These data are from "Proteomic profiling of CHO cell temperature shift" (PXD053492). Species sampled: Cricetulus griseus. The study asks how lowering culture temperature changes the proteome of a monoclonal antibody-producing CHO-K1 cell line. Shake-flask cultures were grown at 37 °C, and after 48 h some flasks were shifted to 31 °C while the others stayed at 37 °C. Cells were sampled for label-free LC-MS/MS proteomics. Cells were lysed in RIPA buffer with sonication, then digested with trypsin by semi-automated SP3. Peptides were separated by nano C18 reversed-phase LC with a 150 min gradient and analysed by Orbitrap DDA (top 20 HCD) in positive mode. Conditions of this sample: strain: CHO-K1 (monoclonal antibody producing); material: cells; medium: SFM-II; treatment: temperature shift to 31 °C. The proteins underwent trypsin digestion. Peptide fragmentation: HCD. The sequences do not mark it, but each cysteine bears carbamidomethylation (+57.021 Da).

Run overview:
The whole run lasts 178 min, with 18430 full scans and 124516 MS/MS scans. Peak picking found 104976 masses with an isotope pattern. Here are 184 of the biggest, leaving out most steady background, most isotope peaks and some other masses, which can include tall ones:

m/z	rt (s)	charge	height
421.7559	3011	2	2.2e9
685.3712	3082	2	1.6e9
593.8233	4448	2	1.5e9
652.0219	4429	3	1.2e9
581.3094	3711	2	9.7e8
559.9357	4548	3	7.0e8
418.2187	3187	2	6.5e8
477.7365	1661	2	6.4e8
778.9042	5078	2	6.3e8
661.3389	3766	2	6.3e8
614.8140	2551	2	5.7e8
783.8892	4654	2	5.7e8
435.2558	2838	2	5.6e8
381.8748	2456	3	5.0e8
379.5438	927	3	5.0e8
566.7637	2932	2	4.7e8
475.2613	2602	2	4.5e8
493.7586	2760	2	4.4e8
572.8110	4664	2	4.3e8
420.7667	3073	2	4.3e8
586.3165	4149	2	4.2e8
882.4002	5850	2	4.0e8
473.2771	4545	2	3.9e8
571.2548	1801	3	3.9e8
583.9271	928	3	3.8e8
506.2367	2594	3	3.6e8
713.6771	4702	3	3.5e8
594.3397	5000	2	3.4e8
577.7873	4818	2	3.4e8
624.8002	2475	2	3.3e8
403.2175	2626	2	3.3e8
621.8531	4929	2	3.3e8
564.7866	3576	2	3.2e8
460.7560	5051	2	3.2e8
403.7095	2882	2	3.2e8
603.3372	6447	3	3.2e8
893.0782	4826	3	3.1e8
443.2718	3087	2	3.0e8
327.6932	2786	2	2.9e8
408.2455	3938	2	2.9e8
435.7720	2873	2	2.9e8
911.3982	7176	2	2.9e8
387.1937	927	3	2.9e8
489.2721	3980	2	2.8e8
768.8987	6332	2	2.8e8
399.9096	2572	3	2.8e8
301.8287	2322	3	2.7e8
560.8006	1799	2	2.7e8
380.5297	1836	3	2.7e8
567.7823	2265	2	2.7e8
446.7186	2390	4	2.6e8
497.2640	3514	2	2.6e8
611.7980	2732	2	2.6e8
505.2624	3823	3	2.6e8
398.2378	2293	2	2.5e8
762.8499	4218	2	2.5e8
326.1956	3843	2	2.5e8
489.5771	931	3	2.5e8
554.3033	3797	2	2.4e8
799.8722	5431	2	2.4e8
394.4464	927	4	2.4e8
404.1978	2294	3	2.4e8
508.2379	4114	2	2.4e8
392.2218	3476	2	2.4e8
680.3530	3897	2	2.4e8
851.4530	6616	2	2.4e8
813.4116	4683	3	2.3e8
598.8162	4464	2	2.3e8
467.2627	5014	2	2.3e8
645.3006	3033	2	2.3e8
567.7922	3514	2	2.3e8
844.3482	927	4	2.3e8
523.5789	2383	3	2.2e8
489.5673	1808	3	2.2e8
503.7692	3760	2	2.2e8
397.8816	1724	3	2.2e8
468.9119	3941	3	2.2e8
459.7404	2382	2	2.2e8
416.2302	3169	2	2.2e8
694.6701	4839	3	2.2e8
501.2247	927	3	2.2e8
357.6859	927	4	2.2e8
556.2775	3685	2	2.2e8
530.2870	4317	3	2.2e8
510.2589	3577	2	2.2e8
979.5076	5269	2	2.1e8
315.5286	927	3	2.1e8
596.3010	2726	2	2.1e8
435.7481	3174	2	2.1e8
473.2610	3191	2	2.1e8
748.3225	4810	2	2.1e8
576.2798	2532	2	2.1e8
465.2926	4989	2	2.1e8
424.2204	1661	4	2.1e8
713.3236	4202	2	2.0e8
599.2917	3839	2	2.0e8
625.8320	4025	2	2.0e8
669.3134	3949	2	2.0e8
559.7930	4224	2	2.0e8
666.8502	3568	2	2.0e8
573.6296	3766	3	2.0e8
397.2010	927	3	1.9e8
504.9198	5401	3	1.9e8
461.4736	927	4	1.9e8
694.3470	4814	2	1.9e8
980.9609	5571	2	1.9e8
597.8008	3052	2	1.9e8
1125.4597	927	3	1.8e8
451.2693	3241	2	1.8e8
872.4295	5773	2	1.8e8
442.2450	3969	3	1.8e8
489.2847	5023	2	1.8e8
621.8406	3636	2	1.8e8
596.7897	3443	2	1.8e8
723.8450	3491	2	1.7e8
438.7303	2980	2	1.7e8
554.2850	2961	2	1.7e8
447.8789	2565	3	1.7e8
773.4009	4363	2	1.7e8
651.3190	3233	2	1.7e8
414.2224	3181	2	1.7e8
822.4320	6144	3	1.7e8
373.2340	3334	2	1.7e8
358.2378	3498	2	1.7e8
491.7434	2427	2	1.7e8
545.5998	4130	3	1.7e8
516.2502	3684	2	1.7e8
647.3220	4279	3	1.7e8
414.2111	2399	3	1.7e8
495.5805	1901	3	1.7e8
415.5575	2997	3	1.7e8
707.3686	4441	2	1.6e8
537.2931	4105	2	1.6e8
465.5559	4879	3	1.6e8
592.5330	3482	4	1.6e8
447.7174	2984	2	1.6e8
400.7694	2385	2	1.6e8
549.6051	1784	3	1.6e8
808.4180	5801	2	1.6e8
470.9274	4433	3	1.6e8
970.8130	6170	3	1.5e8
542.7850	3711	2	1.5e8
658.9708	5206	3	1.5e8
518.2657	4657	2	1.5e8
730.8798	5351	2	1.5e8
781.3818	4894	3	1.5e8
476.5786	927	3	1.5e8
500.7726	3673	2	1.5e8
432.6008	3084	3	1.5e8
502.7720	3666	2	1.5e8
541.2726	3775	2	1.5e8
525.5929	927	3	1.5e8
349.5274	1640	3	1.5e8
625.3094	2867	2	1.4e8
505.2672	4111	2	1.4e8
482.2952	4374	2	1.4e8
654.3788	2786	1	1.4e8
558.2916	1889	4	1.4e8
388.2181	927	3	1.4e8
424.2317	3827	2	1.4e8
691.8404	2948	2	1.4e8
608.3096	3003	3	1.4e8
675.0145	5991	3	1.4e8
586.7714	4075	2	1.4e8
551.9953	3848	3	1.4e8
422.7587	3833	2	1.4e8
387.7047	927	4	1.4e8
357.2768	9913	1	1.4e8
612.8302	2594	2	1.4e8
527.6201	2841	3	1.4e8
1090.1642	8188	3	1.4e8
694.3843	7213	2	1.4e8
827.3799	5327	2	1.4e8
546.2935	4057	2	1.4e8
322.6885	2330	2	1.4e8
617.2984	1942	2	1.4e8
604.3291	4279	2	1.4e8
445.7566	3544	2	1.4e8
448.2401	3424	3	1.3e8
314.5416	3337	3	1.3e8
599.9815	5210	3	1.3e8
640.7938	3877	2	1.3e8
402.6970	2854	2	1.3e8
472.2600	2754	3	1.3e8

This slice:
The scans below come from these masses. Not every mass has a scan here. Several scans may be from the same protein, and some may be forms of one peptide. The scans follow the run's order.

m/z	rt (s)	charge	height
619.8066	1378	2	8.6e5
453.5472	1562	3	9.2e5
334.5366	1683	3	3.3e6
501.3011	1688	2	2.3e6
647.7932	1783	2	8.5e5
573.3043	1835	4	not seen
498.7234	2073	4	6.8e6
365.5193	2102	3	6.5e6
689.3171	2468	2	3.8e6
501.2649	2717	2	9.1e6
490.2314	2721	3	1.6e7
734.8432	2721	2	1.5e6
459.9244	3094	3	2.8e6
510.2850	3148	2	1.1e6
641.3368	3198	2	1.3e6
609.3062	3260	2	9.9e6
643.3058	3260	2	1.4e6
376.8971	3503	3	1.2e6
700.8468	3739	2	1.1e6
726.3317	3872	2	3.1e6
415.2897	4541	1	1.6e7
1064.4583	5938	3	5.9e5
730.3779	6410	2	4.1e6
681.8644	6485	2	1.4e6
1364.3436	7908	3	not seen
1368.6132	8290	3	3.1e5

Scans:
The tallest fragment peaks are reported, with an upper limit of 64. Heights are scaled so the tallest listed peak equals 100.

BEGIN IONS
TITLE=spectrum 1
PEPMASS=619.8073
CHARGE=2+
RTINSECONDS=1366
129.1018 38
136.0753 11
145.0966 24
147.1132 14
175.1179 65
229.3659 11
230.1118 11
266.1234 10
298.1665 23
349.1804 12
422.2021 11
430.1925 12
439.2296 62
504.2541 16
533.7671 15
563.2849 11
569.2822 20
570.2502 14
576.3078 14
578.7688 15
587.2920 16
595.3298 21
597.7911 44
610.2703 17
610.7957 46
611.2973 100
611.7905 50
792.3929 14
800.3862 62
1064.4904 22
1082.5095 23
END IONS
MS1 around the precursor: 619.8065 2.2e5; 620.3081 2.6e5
Fragment annotation: no ion series assigned
Peptide matches: unidentified

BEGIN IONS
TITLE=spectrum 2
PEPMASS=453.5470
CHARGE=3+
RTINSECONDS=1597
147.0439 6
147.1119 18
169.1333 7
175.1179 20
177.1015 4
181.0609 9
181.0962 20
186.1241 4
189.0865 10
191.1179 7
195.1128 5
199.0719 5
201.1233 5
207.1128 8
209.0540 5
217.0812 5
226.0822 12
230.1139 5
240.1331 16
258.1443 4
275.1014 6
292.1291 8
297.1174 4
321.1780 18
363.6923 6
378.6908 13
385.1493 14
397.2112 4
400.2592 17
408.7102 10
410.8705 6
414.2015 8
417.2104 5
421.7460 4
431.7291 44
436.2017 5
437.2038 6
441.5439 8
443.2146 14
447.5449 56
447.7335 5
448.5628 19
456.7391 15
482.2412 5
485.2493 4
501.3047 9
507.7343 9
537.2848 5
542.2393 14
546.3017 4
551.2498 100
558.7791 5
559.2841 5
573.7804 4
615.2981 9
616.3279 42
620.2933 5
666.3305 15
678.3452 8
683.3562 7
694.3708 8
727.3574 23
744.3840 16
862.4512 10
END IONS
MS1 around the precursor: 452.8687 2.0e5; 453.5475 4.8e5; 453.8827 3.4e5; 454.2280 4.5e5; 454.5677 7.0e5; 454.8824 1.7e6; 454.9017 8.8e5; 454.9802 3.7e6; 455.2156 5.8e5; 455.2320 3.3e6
Fragment annotation:
* 175.1179 = y1 +R
* 485.2493 = y3 +YF
* 321.1780 = y4(2+) +R
* 378.6908 = y5(2+) +D
* 443.2146 = y6(2+) +E
* 507.7343 = y7(2+) +E
* 551.2498 = y8(2+) +S
* 615.2981 = y9(2+) +K
* 258.1443 = b2 +EK
* 542.2393 = y8-H2O(2+)
* 240.1331 = b2-H2O
* 447.5449 = parent-H2O(3+)
Peptide matches: {"EKSEEDRYFR": "high"}
Source protein: ATPase inhibitor, mitochondrial (Atp5if1, G3H1Z3)

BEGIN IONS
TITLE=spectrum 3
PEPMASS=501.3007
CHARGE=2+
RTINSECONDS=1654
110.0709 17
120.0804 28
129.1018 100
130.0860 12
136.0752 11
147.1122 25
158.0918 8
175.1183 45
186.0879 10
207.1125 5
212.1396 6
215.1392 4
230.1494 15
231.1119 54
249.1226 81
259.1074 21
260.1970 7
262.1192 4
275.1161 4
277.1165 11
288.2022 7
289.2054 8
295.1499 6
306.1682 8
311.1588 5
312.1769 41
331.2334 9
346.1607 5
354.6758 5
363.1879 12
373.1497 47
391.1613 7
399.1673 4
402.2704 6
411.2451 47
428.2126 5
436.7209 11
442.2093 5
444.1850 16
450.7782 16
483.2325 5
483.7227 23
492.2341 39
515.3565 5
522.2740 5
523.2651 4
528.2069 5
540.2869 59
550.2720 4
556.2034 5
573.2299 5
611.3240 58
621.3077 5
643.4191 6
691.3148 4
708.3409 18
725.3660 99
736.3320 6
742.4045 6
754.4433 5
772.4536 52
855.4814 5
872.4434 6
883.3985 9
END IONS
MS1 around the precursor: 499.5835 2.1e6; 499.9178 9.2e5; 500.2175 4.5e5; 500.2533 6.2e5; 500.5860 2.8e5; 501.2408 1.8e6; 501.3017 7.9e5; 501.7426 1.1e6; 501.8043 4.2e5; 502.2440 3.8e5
Fragment annotation:
* 147.1122 = y1 +K
* 260.1970 = y2 +L
* 331.2334 = y3 +A
* 402.2704 = y4 +A
* 515.3565 = y5 +L
* 643.4191 = y6 +Q
* 772.4536 = y7 +E
* 450.7782 = y8(2+) +K
* 230.1494 = b2 +TK
* 742.4045 = b7
* 855.4814 = b8 +L
* 129.1018 = y1-H2O
* 130.0860 = y1-NH3
* 754.4433 = y7-H2O
* 212.1396 = b2-H2O
Peptide matches: {"TKEQLAALK": "high"}
Source protein: ATPase inhibitor, mitochondrial (Atp5if1, G3H1Z3)
Apparently also in the isolation window: EFNAEVHR [z=2] - y1 175.1183, b2 277.1165, y2 312.1769, b3 391.1613, y3 411.2451, y4 540.2869, y5 611.3240, y6 725.3660

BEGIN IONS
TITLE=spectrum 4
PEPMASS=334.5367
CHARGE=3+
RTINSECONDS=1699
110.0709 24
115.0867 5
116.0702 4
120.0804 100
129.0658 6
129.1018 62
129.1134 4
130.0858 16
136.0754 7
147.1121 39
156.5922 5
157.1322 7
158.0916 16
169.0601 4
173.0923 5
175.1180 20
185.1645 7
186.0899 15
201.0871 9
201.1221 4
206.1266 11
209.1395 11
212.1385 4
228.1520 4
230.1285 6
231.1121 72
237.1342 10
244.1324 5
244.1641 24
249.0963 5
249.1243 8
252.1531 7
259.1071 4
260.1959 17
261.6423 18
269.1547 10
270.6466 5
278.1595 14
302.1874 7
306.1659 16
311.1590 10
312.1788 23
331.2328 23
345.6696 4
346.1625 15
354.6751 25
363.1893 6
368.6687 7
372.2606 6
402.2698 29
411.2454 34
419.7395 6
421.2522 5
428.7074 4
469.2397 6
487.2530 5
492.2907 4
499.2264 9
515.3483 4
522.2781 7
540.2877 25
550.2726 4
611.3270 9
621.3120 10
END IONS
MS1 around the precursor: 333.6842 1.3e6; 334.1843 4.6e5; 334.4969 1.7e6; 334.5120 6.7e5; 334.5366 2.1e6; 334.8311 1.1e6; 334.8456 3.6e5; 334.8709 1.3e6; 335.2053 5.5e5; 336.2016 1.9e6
The same neutral mass as scan 3, in a different charge state. The peaks in common include that scan's y1, y2, y3, y4 and y5.
Fragment annotation:
* 147.1121 = y1 +K
* 260.1959 = y2 +L
* 331.2328 = y3 +A
* 402.2698 = y4 +A
* 515.3483 = y5 +L
* 487.2530 = b4
* 129.1018 = y1-H2O
* 130.0858 = y1-NH3
* 212.1385 = b2-H2O
* 469.2397 = b4-H2O
* 419.7395 = b8-NH3(2+)
Peptide matches: {"TKEQLAALK": "high"}
Source protein: ATPase inhibitor, mitochondrial (Atp5if1, G3H1Z3)

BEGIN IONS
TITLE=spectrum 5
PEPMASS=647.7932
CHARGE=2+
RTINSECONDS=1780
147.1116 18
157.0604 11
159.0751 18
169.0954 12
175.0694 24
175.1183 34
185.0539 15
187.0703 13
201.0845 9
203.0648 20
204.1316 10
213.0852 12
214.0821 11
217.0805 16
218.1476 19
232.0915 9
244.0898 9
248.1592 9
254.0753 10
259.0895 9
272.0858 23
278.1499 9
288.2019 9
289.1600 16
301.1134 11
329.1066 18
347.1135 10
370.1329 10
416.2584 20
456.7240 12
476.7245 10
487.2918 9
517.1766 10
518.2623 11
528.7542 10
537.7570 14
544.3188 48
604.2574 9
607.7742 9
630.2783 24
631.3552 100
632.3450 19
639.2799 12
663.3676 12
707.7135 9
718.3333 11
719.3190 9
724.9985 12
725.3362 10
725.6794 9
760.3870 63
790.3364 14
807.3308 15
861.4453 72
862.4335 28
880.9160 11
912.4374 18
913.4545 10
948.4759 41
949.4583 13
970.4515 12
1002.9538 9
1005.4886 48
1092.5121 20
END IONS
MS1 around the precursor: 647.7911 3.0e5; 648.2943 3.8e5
Fragment annotation:
* 175.1183 = y1 +R
* 288.2019 = y2 +I
* 416.2584 = y4 +GA
* 487.2918 = y5 +A
* 544.3188 = y6 +G
* 631.3552 = y7 +S
* 760.3870 = y8 +E
* 861.4453 = y9 +T
* 948.4759 = y10 +S
* 1005.4886 = y11 +G
* 1092.5121 = y12 +S
* 203.0648 = b2 +DS
* 347.1135 = b4 +SG
* 537.7570 = y12-H2O(2+)
* 185.0539 = b2-H2O
* 272.0858 = b3-H2O
* 329.1066 = b4-H2O
* 517.1766 = b6-H2O
* 175.0694 = a2
* 639.2799 = parent-NH3(2+)
* 214.0821 = int. SSG-H2O
* 217.0805 = int. ES
* 232.0915 = int. SSG
Peptide matches: {"DSSGSTESGAGAIR": "high"}
Source protein: ATPase inhibitor, mitochondrial (Atp5if1, G3H1Z3)

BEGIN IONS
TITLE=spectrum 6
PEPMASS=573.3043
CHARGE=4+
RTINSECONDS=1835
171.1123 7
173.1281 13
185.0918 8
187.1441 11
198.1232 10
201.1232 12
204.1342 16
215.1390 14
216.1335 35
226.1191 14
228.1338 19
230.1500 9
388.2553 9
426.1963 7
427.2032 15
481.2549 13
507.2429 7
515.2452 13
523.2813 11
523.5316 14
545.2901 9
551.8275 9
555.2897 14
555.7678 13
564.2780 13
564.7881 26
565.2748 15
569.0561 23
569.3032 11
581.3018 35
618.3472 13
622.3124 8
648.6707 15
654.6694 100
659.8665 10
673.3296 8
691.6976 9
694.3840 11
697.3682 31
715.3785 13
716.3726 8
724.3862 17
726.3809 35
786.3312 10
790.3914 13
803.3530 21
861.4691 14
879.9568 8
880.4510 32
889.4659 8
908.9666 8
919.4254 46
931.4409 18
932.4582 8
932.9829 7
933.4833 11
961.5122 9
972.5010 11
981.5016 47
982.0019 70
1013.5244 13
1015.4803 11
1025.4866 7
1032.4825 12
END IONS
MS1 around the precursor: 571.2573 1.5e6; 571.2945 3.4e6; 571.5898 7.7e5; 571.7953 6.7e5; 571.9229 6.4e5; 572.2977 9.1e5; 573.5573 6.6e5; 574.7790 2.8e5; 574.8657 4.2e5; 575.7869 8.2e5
Fragment annotation:
* 694.3840 = y12(2+)
* 569.0561 = parent-NH3(4+)
* 569.3032 = parent-NH3(4+) isotope
Peptide matches: {"STQGVTLTDLQEAEKTIGRSR": "very low"}

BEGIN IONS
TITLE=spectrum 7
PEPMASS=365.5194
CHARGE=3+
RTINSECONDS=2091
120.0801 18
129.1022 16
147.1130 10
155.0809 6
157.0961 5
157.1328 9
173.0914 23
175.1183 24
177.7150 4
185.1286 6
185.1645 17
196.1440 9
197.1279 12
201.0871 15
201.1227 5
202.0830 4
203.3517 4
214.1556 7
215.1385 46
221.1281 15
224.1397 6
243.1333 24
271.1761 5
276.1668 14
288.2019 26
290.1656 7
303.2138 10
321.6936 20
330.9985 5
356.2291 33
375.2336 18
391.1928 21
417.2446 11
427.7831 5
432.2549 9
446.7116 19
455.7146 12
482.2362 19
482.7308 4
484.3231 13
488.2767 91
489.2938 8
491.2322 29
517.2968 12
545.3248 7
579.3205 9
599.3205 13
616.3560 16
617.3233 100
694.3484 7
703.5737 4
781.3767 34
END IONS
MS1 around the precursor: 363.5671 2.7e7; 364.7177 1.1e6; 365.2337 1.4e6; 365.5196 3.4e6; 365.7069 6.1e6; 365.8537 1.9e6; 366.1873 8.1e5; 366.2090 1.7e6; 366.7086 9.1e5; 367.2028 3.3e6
Fragment annotation:
* 175.1183 = y1 +R
* 303.2138 = y2 +K
* 432.2549 = y3 +E
* 579.3205 = y4 +F
* 290.1656 = y4(2+)
* 694.3484 = y5 +D
* 781.3767 = y6 +S
* 391.1928 = y6(2+)
* 455.7146 = y7(2+) +E
* 491.2322 = y8(2+) +A
* 185.1286 = b2 +IA
* 446.7116 = y7-H2O(2+)
* 157.1328 = a2
* 120.0801 = imm F
Peptide matches: {"IAESDFEKR": "high"}
Source protein: DnaJ homolog subfamily C member 7 (Dnajc7, A0A8C2MY28)

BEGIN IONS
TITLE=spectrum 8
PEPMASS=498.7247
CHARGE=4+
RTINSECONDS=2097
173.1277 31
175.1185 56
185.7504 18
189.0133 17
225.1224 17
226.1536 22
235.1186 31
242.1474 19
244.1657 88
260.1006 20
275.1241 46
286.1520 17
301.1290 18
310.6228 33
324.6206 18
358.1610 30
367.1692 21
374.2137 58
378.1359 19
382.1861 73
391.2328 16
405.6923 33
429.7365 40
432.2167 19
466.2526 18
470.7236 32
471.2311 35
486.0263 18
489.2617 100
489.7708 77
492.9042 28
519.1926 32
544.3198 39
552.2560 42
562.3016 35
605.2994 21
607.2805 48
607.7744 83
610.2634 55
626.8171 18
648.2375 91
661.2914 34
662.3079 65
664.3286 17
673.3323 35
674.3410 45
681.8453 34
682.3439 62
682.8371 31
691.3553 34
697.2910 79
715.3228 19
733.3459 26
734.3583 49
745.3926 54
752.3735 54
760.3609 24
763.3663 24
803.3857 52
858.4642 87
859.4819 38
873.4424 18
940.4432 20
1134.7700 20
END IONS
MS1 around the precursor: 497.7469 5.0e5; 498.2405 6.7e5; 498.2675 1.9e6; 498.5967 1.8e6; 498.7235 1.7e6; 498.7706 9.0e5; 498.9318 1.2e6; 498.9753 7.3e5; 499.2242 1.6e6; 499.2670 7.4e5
Fragment annotation:
* 175.1185 = y1 +R
* 674.3410 = y5
* 803.3857 = y6 +E
* 940.4432 = y7 +H
* 470.7236 = y7(2+)
* 552.2560 = y8(2+) +Y
* 275.1241 = b2 +HH
* 519.1926 = b4 +ED
* 260.1006 = b4(2+)
* 648.2375 = b5 +E
* 324.6206 = b5(2+)
* 286.1520 = y2-H2O
* 607.2805 = y9-H2O(2+)
* 607.7744 = y9-NH3(2+)
* 358.1610 = int. DEI
Peptide matches: {"HHEDEIQYHEQEIER": "high"}
Source protein: ATPase inhibitor, mitochondrial (Atp5if1, G3H1Z3)

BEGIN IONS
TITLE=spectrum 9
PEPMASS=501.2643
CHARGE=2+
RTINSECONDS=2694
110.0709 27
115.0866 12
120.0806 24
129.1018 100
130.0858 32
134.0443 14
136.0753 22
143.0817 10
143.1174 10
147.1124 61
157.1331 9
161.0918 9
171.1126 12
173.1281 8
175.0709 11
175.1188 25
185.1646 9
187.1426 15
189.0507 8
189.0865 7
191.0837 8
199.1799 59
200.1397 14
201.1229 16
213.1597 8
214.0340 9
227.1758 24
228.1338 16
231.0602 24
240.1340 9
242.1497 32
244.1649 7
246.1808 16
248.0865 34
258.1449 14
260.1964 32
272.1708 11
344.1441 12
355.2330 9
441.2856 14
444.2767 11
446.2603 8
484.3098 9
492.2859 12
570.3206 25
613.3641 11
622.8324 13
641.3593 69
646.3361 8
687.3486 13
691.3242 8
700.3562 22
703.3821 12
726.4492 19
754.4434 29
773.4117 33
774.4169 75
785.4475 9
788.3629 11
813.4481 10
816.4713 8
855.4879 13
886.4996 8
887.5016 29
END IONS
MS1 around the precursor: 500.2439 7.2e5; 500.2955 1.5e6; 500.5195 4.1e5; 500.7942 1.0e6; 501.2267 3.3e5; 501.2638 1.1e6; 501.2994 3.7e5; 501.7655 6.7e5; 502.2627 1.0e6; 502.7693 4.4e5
Fragment annotation:
* 134.0443 = y1 +D
* 248.0865 = y2 +N
* 570.3206 = b6
* 641.3593 = b7 +A
* 754.4434 = b8 +L
* 231.0602 = y2-NH3
* 344.1441 = y3-NH3
* 240.1340 = b3-NH3
* 613.3641 = a7
* 726.4492 = a8
Peptide matches: {"KGAAIEALND": "high"}
Source protein: Hsc70-interacting protein (St13, A0A8C2MK02)

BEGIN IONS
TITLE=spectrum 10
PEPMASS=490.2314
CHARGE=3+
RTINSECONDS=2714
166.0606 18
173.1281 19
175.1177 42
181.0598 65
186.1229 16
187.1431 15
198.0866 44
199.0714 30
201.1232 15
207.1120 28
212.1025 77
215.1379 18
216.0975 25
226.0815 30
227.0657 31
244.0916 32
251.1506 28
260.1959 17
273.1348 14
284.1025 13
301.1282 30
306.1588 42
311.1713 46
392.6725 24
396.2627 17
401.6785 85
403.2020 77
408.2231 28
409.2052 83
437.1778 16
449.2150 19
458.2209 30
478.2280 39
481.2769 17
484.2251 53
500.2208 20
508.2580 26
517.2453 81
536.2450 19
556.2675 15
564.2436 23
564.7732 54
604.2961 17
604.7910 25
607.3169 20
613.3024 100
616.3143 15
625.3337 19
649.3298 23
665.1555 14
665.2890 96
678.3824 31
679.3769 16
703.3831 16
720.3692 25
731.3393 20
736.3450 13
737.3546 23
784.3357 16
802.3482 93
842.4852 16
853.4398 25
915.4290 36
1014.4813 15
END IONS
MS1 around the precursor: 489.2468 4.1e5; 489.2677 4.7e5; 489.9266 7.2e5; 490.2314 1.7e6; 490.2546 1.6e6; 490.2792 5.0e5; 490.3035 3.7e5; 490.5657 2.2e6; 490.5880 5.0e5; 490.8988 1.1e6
Fragment annotation:
* 175.1177 = y1 +R
* 306.1588 = y2 +M
* 564.2436 = y4 +EE
* 665.2890 = y5 +T
* 802.3482 = y6 +H
* 401.6785 = y6(2+)
* 915.4290 = y7 +L
* 458.2209 = y7(2+)
* 564.7732 = y9(2+) +NV
* 613.3024 = y10(2+) +P
* 409.2052 = y10(3+)
* 244.0916 = b2 +QD
* 784.3357 = y6-H2O
* 392.6725 = y6-H2O(2+)
* 449.2150 = y7-H2O(2+)
* 556.2675 = y9-NH3(2+)
* 604.2961 = y10-H2O(2+)
* 604.7910 = y10-NH3(2+)
* 226.0815 = b2-H2O
* 227.0657 = b2-NH3
* 437.1778 = b4-H2O
* 536.2450 = b5-H2O
* 649.3298 = b6-H2O
* 216.0975 = a2
* 484.2251 = parent-H2O(3+)
* 212.1025 = int. PN
* 251.1506 = int. LH
* 311.1713 = int. PNV
Peptide matches: {"QDPNVLHTEEMR": "high"}
Source protein: Hsc70-interacting protein (St13, A0A8C2MK02)

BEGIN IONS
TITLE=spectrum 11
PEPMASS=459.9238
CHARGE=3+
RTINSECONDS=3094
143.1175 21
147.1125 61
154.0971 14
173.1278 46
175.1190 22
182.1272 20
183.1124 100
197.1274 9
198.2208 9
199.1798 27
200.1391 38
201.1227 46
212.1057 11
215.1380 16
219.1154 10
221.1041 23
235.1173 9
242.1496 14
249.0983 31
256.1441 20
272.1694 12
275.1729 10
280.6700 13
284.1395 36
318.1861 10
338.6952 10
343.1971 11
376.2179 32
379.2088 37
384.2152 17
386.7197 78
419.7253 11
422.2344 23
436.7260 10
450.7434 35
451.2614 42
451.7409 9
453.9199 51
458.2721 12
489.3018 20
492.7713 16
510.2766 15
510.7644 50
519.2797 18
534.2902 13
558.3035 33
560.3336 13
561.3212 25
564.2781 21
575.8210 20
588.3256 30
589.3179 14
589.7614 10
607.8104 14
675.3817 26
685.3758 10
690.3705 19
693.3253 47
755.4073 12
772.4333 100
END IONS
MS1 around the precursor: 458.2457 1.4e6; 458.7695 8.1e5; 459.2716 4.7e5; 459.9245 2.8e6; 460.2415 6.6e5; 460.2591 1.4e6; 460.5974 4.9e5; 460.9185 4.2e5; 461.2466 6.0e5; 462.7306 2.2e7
Fragment annotation:
* 147.1125 = y1 +K
* 275.1729 = y2 +Q
* 376.2179 = y3 +T
* 489.3018 = y4 +I
* 675.3817 = y5 +W
* 772.4333 = y6 +P
* 386.7197 = y6(2+)
* 519.2797 = y8(2+) +QH
* 575.8210 = y9(2+) +L
* 384.2152 = y9(3+)
* 755.4073 = y6-NH3
* 510.2766 = y8-H2O(2+)
* 510.7644 = y8-NH3(2+)
* 451.2614 = b4-H2O
* 588.3256 = b5-H2O
* 685.3758 = b6-H2O
* 436.7260 = b7-NH3(2+)
* 492.7713 = b8-H2O(2+)
* 200.1391 = a2
* 453.9199 = parent-H2O(3+)
* 197.1274 = int. IT-H2O
* 215.1380 = int. IT
* 235.1173 = int. HP
* 242.1496 = int. LQ
* 256.1441 = int. PW-CO
* 284.1395 = int. PW
* 343.1971 = int. ITQ
* 379.2088 = int. LQH
Peptide matches: {"QVLQHPWITQK": "high"}
Source protein: Ribosomal protein S6 kinase (H671_2g6166, A0A061IHF8)

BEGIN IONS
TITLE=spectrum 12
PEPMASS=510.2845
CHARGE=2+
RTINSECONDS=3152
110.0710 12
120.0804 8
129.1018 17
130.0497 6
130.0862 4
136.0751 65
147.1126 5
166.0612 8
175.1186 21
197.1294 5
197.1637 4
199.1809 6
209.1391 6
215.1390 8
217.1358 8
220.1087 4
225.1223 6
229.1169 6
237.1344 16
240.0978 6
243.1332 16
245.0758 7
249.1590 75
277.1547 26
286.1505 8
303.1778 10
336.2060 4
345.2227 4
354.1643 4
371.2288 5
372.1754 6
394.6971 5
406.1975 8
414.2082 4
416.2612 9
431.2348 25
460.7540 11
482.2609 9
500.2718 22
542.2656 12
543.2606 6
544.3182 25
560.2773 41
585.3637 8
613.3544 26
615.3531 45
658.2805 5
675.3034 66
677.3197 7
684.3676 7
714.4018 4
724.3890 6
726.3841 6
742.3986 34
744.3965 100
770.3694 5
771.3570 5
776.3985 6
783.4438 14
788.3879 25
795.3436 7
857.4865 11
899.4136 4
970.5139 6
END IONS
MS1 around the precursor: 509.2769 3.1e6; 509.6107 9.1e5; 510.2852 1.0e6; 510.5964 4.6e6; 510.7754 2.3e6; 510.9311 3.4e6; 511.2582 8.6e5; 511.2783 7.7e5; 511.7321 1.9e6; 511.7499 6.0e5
Fragment annotation: no ion series assigned
Peptide matches: no confident match

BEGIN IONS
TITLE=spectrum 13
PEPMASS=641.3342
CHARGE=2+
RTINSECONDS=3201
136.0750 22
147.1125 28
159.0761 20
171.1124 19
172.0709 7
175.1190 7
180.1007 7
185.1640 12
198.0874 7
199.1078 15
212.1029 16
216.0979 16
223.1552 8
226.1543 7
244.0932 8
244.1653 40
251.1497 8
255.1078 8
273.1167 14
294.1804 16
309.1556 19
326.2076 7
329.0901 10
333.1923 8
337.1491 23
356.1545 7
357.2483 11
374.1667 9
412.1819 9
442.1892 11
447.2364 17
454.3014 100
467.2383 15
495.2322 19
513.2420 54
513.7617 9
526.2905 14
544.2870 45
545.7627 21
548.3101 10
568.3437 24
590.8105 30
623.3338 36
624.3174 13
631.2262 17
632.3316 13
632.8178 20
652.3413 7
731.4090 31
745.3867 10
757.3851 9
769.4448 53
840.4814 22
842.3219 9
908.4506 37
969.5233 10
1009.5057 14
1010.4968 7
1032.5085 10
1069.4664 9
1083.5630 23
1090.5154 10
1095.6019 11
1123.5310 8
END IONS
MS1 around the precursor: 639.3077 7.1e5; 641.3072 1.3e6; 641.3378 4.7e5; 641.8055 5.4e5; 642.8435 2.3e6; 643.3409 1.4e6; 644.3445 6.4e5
Fragment annotation:
* 147.1125 = y1 +K
* 244.1653 = y2 +P
* 769.4448 = y7
* 840.4814 = y8 +A
* 969.5233 = y9 +E
* 1083.5630 = y10 +N
* 590.8105 = y11(2+) +P
* 199.1078 = b2 +TP
* 442.1892 = b4 +NE
* 226.1543 = y2-H2O
* 171.1124 = a2
* 632.3316 = parent-H2O(2+)
* 632.8178 = parent-NH3(2+)
* 412.1819 = int. PNEA
Peptide matches: {"TPNEAPSVLEPK": "high"}
Source protein: Arginine/serine-rich protein PNISR isoform X1 (Pnisr, A0A8C2M3U8)

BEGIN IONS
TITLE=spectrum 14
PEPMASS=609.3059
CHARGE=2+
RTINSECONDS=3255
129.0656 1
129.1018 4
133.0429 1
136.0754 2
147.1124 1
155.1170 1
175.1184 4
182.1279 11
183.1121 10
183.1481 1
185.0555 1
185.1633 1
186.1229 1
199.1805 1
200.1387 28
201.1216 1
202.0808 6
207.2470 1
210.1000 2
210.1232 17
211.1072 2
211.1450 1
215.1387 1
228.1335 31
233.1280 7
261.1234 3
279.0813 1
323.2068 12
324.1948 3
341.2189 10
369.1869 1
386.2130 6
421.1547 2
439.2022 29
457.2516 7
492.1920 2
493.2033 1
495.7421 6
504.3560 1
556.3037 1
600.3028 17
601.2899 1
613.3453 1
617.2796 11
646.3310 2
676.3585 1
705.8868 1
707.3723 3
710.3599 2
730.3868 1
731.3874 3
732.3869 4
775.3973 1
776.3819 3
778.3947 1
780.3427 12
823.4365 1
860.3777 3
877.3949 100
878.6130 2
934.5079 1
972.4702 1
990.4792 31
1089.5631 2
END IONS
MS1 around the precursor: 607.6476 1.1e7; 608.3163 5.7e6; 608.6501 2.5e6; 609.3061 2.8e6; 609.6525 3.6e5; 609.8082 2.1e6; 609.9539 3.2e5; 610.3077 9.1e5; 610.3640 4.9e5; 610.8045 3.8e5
Fragment annotation:
* 175.1184 = y1 +R
* 386.2130 = y3 +PN
* 457.2516 = y4 +A
* 617.2796 = y5 +C
* 780.3427 = y6 +Y
* 877.3949 = y7 +P
* 439.2022 = y7(2+)
* 990.4792 = y8 +L
* 495.7421 = y8(2+)
* 228.1335 = b2 +QV
* 341.2189 = b3 +L
* 369.1869 = y3-NH3
* 210.1232 = b2-H2O
* 211.1072 = b2-NH3
* 323.2068 = b3-H2O
* 200.1387 = a2
* 600.3028 = parent-H2O(2+)
* 183.1481 = int. LP-CO
* 211.1450 = int. LP
* 233.1280 = int. PY-CO
* 261.1234 = int. PY
* 421.1547 = int. PYC
* 492.1920 = int. PYCA
* 133.0429 = imm C(cam)
* 136.0754 = imm Y
Peptide matches: {"QVLPYCAPNR": "high"}
Source protein: Uncharacterized protein LOC118238197 (LOC118238197, A0A9J7K0H3)

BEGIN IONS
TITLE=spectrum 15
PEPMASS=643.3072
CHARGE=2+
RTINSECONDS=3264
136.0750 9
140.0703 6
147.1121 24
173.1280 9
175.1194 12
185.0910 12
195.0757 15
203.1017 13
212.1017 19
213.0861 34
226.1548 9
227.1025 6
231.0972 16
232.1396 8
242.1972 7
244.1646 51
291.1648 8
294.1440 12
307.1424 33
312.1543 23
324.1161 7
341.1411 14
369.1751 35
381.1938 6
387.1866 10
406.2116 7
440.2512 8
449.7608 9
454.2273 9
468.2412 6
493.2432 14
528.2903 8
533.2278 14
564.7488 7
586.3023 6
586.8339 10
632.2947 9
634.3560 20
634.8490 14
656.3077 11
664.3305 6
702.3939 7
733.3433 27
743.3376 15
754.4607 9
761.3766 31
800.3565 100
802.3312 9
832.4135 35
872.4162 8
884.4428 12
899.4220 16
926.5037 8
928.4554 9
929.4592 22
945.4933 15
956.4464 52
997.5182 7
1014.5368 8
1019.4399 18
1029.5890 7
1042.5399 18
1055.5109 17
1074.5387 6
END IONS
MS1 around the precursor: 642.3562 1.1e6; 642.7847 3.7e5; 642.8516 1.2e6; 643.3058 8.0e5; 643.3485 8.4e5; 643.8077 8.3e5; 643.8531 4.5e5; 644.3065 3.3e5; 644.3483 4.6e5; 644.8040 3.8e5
Fragment annotation:
* 147.1121 = y1 +K
* 307.1424 = y2 +C
* 406.2116 = y3 +V
* 493.2432 = y4 +S
* 656.3077 = y5 +Y
* 743.3376 = y6 +S
* 800.3565 = y7 +G
* 899.4220 = y8 +V
* 956.4464 = y9 +G
* 1055.5109 = y10 +V
* 231.0972 = b2 +ET
* 387.1866 = b4 +VG
* 213.0861 = b2-H2O
* 312.1543 = b3-H2O
* 369.1751 = b4-H2O
* 468.2412 = b5-H2O
* 203.1017 = a2
* 136.0750 = imm Y
Peptide matches: {"ETVGVGSYSVCK": "high"}
Source protein: Ribosomal protein S6 kinase (H671_2g6166, A0A061IHF8)

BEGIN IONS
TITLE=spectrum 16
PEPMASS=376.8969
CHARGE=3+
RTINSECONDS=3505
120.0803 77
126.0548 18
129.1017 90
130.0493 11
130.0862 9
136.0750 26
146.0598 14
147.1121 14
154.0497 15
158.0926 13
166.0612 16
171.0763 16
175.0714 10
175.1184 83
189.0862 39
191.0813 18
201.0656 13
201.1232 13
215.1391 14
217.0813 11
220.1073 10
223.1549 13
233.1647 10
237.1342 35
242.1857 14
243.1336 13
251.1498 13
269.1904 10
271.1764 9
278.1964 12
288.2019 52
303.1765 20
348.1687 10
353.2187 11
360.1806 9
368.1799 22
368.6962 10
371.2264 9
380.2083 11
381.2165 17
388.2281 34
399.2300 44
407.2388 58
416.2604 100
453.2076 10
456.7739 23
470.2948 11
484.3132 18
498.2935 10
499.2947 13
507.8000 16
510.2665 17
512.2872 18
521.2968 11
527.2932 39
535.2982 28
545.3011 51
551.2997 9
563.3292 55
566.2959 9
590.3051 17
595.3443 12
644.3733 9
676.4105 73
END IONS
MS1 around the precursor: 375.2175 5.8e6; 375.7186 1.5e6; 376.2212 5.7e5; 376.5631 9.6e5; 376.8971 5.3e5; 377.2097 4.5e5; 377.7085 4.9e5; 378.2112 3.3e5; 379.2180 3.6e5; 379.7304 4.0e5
Fragment annotation:
* 175.1184 = y1 +R
* 288.2019 = y2 +L
* 416.2604 = y3 +Q
* 545.3011 = y4 +E
* 644.3733 = y5 +V
* 507.8000 = y8(2+) +KLE
* 242.1857 = b2 +LK
* 484.3132 = b4 +LE
* 158.0926 = y1-NH3
* 271.1764 = y2-NH3
* 399.2300 = y3-NH3
* 527.2932 = y4-H2O
* 353.2187 = int. KLE-H2O
* 371.2264 = int. KLE
* 470.2948 = int. KLEV
Peptide matches: {"LKLEVEQLR selected as M+1": "high"}
Source protein: Guanine nucleotide-binding protein subunit gamma (Gng11, G3GXI4)

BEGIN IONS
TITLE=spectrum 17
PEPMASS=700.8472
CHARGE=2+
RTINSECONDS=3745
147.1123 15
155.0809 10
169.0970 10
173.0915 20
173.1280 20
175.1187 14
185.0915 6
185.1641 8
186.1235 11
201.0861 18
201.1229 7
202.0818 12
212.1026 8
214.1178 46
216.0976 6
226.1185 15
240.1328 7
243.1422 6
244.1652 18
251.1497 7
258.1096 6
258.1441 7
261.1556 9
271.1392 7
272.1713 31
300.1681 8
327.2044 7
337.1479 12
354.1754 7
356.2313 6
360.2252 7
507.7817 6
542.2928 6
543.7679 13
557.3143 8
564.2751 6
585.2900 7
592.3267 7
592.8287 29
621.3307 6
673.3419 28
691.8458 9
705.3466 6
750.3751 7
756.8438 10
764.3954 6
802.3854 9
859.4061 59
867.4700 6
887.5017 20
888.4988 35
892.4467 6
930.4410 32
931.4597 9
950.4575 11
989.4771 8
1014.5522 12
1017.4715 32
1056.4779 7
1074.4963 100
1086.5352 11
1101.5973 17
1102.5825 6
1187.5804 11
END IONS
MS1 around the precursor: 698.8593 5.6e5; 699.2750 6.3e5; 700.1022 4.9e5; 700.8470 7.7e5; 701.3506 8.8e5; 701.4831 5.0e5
Fragment annotation:
* 175.1187 = y1 +R
* 272.1713 = y2 +P
* 673.3419 = y6
* 802.3854 = y7 +E
* 859.4061 = y8 +G
* 930.4410 = y9 +A
* 1017.4715 = y10 +S
* 1074.4963 = y11 +G
* 1187.5804 = y12 +L
* 214.1178 = b3 +GGV
* 327.2044 = b4 +L
* 542.2928 = b7 +GSA
* 1056.4779 = y11-H2O
* 585.2900 = y12-H2O(2+)
* 186.1235 = a3
* 691.8458 = parent-H2O(2+)
* 216.0976 = int. GSA
* 240.1328 = int. LGS-H2O
* 258.1096 = int. AGE
* 258.1441 = int. LGS
Peptide matches: {"GGVLGSAGEGCALPR": "high"}
Source protein: Cytoplasmic tRNA 2-thiolation protein 1 (Ctu1, A0A3L7HGX5)

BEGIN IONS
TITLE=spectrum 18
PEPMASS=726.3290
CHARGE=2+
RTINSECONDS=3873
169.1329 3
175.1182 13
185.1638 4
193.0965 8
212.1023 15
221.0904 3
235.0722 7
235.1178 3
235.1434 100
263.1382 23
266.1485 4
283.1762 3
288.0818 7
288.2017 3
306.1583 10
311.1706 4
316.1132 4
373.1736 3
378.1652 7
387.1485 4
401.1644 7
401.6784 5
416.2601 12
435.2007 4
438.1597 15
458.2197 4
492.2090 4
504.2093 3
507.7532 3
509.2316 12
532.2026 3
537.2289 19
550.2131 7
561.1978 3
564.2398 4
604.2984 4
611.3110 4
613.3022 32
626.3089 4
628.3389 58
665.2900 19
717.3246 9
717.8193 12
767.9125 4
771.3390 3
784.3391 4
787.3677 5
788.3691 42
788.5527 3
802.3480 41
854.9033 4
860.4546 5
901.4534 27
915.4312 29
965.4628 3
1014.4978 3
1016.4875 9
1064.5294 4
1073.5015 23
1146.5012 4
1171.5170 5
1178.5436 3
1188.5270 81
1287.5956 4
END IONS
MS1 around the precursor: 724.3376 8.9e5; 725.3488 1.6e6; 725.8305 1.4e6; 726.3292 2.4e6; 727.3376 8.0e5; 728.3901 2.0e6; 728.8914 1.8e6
Compared with scan 10, this peptide measures about 17.03 Da lighter. Shared peaks include that scan's y2, y4, y5, y6, y6(2+), y7, y7(2+) and y10(2+).
Fragment annotation:
* 175.1182 = y1 +R
* 306.1583 = y2 +M
* 435.2007 = y3 +E
* 564.2398 = y4 +E
* 665.2900 = y5 +T
* 802.3480 = y6 +H
* 401.6784 = y6(2+)
* 915.4312 = y7 +L
* 458.2197 = y7(2+)
* 1014.4978 = y8 +V
* 507.7532 = y8(2+)
* 613.3022 = y10(2+) +PN
* 438.1597 = b4
* 537.2289 = b5 +V
* 787.3677 = b7 +LH
* 509.2316 = b9(2+) +TE
* 1146.5012 = b10 +E
* 784.3391 = y6-H2O
* 604.2984 = y10-H2O(2+)
* 717.3246 = parent-H2O(2+)
* 717.8193 = parent-NH3(2+)
* 311.1706 = int. PNV
Peptide matches: {"[Gln->pyro-Glu]-QDPNVLHTEEMR": "high"}
Source protein: Hsc70-interacting protein (St13, A0A8C2MK02)

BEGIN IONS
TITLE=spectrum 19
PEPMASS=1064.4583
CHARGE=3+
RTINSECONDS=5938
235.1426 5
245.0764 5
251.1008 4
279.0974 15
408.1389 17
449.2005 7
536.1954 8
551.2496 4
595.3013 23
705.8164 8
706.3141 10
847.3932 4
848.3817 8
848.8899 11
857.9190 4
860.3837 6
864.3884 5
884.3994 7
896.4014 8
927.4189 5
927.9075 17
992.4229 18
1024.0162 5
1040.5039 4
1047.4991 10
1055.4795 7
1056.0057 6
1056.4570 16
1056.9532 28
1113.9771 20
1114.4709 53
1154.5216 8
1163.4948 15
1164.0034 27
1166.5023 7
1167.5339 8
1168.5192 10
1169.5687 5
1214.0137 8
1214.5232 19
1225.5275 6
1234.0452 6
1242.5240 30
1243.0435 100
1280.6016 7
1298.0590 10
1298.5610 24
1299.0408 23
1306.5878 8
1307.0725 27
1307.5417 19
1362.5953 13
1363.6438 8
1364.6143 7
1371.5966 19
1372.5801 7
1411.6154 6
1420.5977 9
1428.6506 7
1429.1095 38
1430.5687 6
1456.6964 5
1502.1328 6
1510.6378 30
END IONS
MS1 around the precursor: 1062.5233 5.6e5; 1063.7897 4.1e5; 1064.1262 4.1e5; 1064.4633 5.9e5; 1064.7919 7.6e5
Fragment annotation: no ion series assigned
Peptide matches: no peptide assigned

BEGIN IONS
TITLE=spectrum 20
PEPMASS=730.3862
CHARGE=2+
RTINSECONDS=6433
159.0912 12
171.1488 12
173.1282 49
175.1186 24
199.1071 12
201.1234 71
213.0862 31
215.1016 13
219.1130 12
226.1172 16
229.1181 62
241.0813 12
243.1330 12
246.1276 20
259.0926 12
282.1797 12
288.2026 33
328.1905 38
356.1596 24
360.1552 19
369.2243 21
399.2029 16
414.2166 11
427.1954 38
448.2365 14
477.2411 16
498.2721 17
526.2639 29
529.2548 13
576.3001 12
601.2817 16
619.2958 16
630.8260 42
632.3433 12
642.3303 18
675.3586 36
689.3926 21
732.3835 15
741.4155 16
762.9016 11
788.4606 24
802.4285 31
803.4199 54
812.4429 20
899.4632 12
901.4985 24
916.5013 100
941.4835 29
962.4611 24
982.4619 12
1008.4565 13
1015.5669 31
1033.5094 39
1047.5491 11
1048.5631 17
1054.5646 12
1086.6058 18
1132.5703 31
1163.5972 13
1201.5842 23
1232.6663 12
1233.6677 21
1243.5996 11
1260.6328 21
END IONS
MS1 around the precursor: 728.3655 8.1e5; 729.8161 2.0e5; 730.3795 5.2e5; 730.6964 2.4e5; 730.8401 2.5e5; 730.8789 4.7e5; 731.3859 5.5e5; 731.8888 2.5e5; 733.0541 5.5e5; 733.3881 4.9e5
Fragment annotation:
* 175.1186 = y1 +R
* 288.2026 = y2 +I
* 448.2365 = y3 +C
* 675.3586 = y5 +NL
* 803.4199 = y6 +Q
* 916.5013 = y7 +L
* 1015.5669 = y8 +V
* 1086.6058 = y9 +A
* 1233.6677 = y10 +F
* 899.4632 = b8
* 356.1596 = b3-H2O
* 427.1954 = b4-H2O
* 526.2639 = b5-H2O
* 199.1071 = a2
Peptide matches: {"EPFAVLQNLCIR": "high"}
Source protein: Uncharacterized protein LOC118238197 (LOC118238197, A0A9J7K0H3)

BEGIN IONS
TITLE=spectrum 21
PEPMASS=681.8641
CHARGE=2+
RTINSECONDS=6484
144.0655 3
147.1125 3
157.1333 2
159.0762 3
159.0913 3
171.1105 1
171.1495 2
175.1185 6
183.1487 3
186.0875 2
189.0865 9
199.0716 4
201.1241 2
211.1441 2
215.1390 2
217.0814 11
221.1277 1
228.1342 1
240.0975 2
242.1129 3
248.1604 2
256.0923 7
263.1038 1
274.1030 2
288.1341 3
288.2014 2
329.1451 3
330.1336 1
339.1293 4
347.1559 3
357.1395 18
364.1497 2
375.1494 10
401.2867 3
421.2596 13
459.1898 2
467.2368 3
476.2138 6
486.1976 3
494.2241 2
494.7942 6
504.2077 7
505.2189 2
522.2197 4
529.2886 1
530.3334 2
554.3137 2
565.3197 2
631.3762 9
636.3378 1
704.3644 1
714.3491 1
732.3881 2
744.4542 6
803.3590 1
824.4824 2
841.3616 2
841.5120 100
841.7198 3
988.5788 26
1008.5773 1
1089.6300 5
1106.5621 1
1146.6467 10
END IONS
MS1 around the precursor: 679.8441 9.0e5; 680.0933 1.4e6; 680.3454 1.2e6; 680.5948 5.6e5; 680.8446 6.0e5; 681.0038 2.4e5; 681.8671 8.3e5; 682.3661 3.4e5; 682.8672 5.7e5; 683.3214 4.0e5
Fragment annotation:
* 175.1185 = y1 +R
* 288.2014 = y2 +I
* 401.2867 = y3 +I
* 530.3334 = y4 +E
* 631.3762 = y5 +T
* 744.4542 = y6 +I
* 841.5120 = y7 +P
* 421.2596 = y7(2+)
* 988.5788 = y8 +F
* 494.7942 = y8(2+)
* 1089.6300 = y9 +T
* 1146.6467 = y10 +G
* 217.0814 = b2 +DT
* 274.1030 = b3 +G
* 375.1494 = b4 +T
* 522.2197 = b5 +F
* 824.4824 = y7-NH3
* 565.3197 = y10-NH3(2+)
* 199.0716 = b2-H2O
* 256.0923 = b3-H2O
* 357.1395 = b4-H2O
* 504.2077 = b5-H2O
* 714.3491 = b7-H2O
* 189.0865 = a2
* 347.1559 = a4
* 494.2241 = a5
* 159.0762 = int. TG
* 183.1487 = int. PI-CO
* 211.1441 = int. PI
* 215.1390 = int. IT
* 554.3137 = int. PITEI
Peptide matches: {"DTGTFPITEIIR": "high"}
Source protein: Uncharacterized protein LOC118238197 (LOC118238197, A0A9J7K0H3)

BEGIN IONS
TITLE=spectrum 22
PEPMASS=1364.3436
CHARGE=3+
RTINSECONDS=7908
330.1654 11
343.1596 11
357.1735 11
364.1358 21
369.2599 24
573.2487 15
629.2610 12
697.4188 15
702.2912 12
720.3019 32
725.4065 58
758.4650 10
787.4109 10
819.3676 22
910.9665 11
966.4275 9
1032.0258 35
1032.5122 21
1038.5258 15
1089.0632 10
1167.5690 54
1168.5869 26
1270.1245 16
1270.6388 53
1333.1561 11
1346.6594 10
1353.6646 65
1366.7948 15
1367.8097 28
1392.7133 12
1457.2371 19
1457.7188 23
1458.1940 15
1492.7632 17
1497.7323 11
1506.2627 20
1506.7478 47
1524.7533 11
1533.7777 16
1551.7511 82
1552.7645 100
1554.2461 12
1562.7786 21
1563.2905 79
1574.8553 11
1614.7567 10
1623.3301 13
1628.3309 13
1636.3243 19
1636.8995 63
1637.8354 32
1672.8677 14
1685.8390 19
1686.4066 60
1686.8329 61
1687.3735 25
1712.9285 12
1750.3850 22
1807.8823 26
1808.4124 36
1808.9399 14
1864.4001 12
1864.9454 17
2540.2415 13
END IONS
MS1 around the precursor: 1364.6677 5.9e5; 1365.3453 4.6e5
Fragment annotation:
* 364.1358 = y3 +TDE
* 720.3019 = y6 +QDL
* 819.3676 = y7 +V
* 966.4275 = y8 +F
* 1270.1245 = y23(2+)
* 369.2599 = b3 +RVL
* 725.4065 = b6 +PCV
* 1038.5258 = b9 +PSE
* 1167.5690 = b10 +E
* 1353.6646 = b11 +W
* 1551.7511 = b13 +PT
* 1506.2627 = b27(2+)
* 1562.7786 = b28(2+) +L
* 1636.3243 = b29(2+) +F
* 1685.8390 = b30(2+) +V
* 702.2912 = y6-H2O
* 1614.7567 = y14-H2O
* 1533.7777 = b13-H2O
* 1333.1561 = b24-NH3(2+)
* 1497.7323 = b27-NH3(2+)
* 1554.2461 = b28-NH3(2+)
* 330.1654 = int. TEV
* 343.1596 = int. VQD
* 357.1735 = int. QDL
* 1552.7645 = b13 isotope
* 1563.2905 = b28(2+) isotope
Peptide matches: {"RVLPCVPSEEWPTPPTLQEAGLSHTEVLFVQDLTDE selected as M+1": "medium", "RVLPCVPSEEWPTPPTLQ[Deamidated]EAGLSHTEVLFVQDLTDE": "very low"}
The 1 Da shift has two readings: isotope or deamidation.
Source protein: FAS-associated factor 2 (Faf2, A0A8C2MED2)

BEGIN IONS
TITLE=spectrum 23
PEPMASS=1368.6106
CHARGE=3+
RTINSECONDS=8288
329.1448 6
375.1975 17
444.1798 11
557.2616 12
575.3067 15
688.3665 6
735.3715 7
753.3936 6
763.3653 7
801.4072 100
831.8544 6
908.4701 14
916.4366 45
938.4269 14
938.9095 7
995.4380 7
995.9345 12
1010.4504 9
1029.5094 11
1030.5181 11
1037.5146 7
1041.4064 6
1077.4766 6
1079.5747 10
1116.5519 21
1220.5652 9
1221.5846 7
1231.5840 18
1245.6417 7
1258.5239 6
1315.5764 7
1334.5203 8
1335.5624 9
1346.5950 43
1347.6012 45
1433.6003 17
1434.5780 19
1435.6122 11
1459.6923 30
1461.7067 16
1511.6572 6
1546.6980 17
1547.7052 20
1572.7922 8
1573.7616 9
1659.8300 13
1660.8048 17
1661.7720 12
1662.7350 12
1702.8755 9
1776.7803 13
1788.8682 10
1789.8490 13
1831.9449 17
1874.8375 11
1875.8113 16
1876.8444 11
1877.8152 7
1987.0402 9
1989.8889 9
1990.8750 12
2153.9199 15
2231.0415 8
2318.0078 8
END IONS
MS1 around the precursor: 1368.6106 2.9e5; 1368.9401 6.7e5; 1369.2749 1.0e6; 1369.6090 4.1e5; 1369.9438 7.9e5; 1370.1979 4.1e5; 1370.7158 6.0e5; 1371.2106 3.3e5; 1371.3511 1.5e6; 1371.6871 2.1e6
Fragment annotation:
* 375.1975 = y3 +EAR
* 575.3067 = y5 +SI
* 801.4072 = y7 +PE
* 916.4366 = y8 +D
* 1029.5094 = y9 +I
* 1116.5519 = y10 +S
* 1231.5840 = y11 +D
* 1346.5950 = y12 +D
* 1459.6923 = y13 +L
* 1572.7922 = y14 +L
* 1659.8300 = y15 +S
* 1788.8682 = y16 +E
* 763.3653 = b6
* 1334.5203 = b11
* 1433.6003 = b12 +V
* 1546.6980 = b13 +L
* 1874.8375 = b16 +DNV
* 1989.8889 = b17 +D
* 995.4380 = b17(2+)
* 1662.7350 = y29-NH3(2+)
* 329.1448 = int. DNV
* 995.9345 = b17(2+) isotope
* 1030.5181 = y9 isotope
* 1347.6012 = y12 isotope
* 1547.7052 = b13 isotope
Peptide matches: {"AYLMFHPDDEDVLDNVDYYESLLDDSIDPESIEAR": "high"}
Source protein: procollagen-proline 3-dioxygenase (P3h2, A0A8C2MV81)

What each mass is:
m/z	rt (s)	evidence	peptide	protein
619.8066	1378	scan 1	no label	-
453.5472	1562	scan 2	EKSEEDRYFR	Atp5if1
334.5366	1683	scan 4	TKEQLAALK	Atp5if1
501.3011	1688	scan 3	TKEQLAALK	Atp5if1
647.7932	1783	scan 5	DSSGSTESGAGAIR	Atp5if1
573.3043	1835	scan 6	STQGVTLTDLQEAEKTIGRSR (only a guess)	-
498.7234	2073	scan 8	HHEDEIQYHEQEIER	Atp5if1
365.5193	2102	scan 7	IAESDFEKR	Dnajc7
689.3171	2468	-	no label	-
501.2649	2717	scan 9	KGAAIEALND	St13
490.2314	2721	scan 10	QDPNVLHTEEMR	St13
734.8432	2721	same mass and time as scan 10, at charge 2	QDPNVLHTEEMR	St13
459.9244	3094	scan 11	QVLQHPWITQK	Ribosomal protein S6 kinase (A0A061IHF8)
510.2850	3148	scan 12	no label	-
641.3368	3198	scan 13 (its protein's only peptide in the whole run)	TPNEAPSVLEPK	Pnisr (rests on one peptide)
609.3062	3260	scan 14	QVLPYCAPNR	Uncharacterized protein LOC118238197 (A0A9J7K0H3)
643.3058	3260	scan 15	ETVGVGSYSVCK	Ribosomal protein S6 kinase (A0A061IHF8)
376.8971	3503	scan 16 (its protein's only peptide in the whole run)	LKLEVEQLR selected as M+1	Gng11 (rests on one peptide)
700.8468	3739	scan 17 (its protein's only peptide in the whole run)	GGVLGSAGEGCALPR	Ctu1 (rests on one peptide)
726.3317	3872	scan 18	[Gln->pyro-Glu]-QDPNVLHTEEMR	St13
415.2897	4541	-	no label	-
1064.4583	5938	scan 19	no label	-
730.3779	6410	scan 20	EPFAVLQNLCIR	Uncharacterized protein LOC118238197 (A0A9J7K0H3)
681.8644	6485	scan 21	DTGTFPITEIIR	Uncharacterized protein LOC118238197 (A0A9J7K0H3)
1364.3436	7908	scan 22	RVLPCVPSEEWPTPPTLQEAGLSHTEVLFVQDLTDE selected as M+1 (uncertain)	Faf2
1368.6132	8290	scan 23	AYLMFHPDDEDVLDNVDYYESLLDDSIDPESIEAR	P3h2

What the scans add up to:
- Scans 2, 3, 4, 5 and 8: 4 peptides of ATPase inhibitor, mitochondrial (Atp5if1, G3H1Z3). These scans cover residues 28-41, 51-60, 63-71 and 73-87 of its 106 residues.
- Scans 9, 10 and 18: 2 peptides of Hsc70-interacting protein (St13, A0A8C2MK02). These scans cover residues 18-29 and 117-126 of its 368 residues.
- Scans 11 and 15: 2 peptides of Ribosomal protein S6 kinase (H671_2g6166, A0A061IHF8). These scans cover residues 430-441 and 676-686 of its 754 residues.
- Scans 14, 20 and 21: 3 peptides of Uncharacterized protein LOC118238197 (LOC118238197, A0A9J7K0H3). These scans cover residues 169-178, 246-257 and 350-361 of its 583 residues.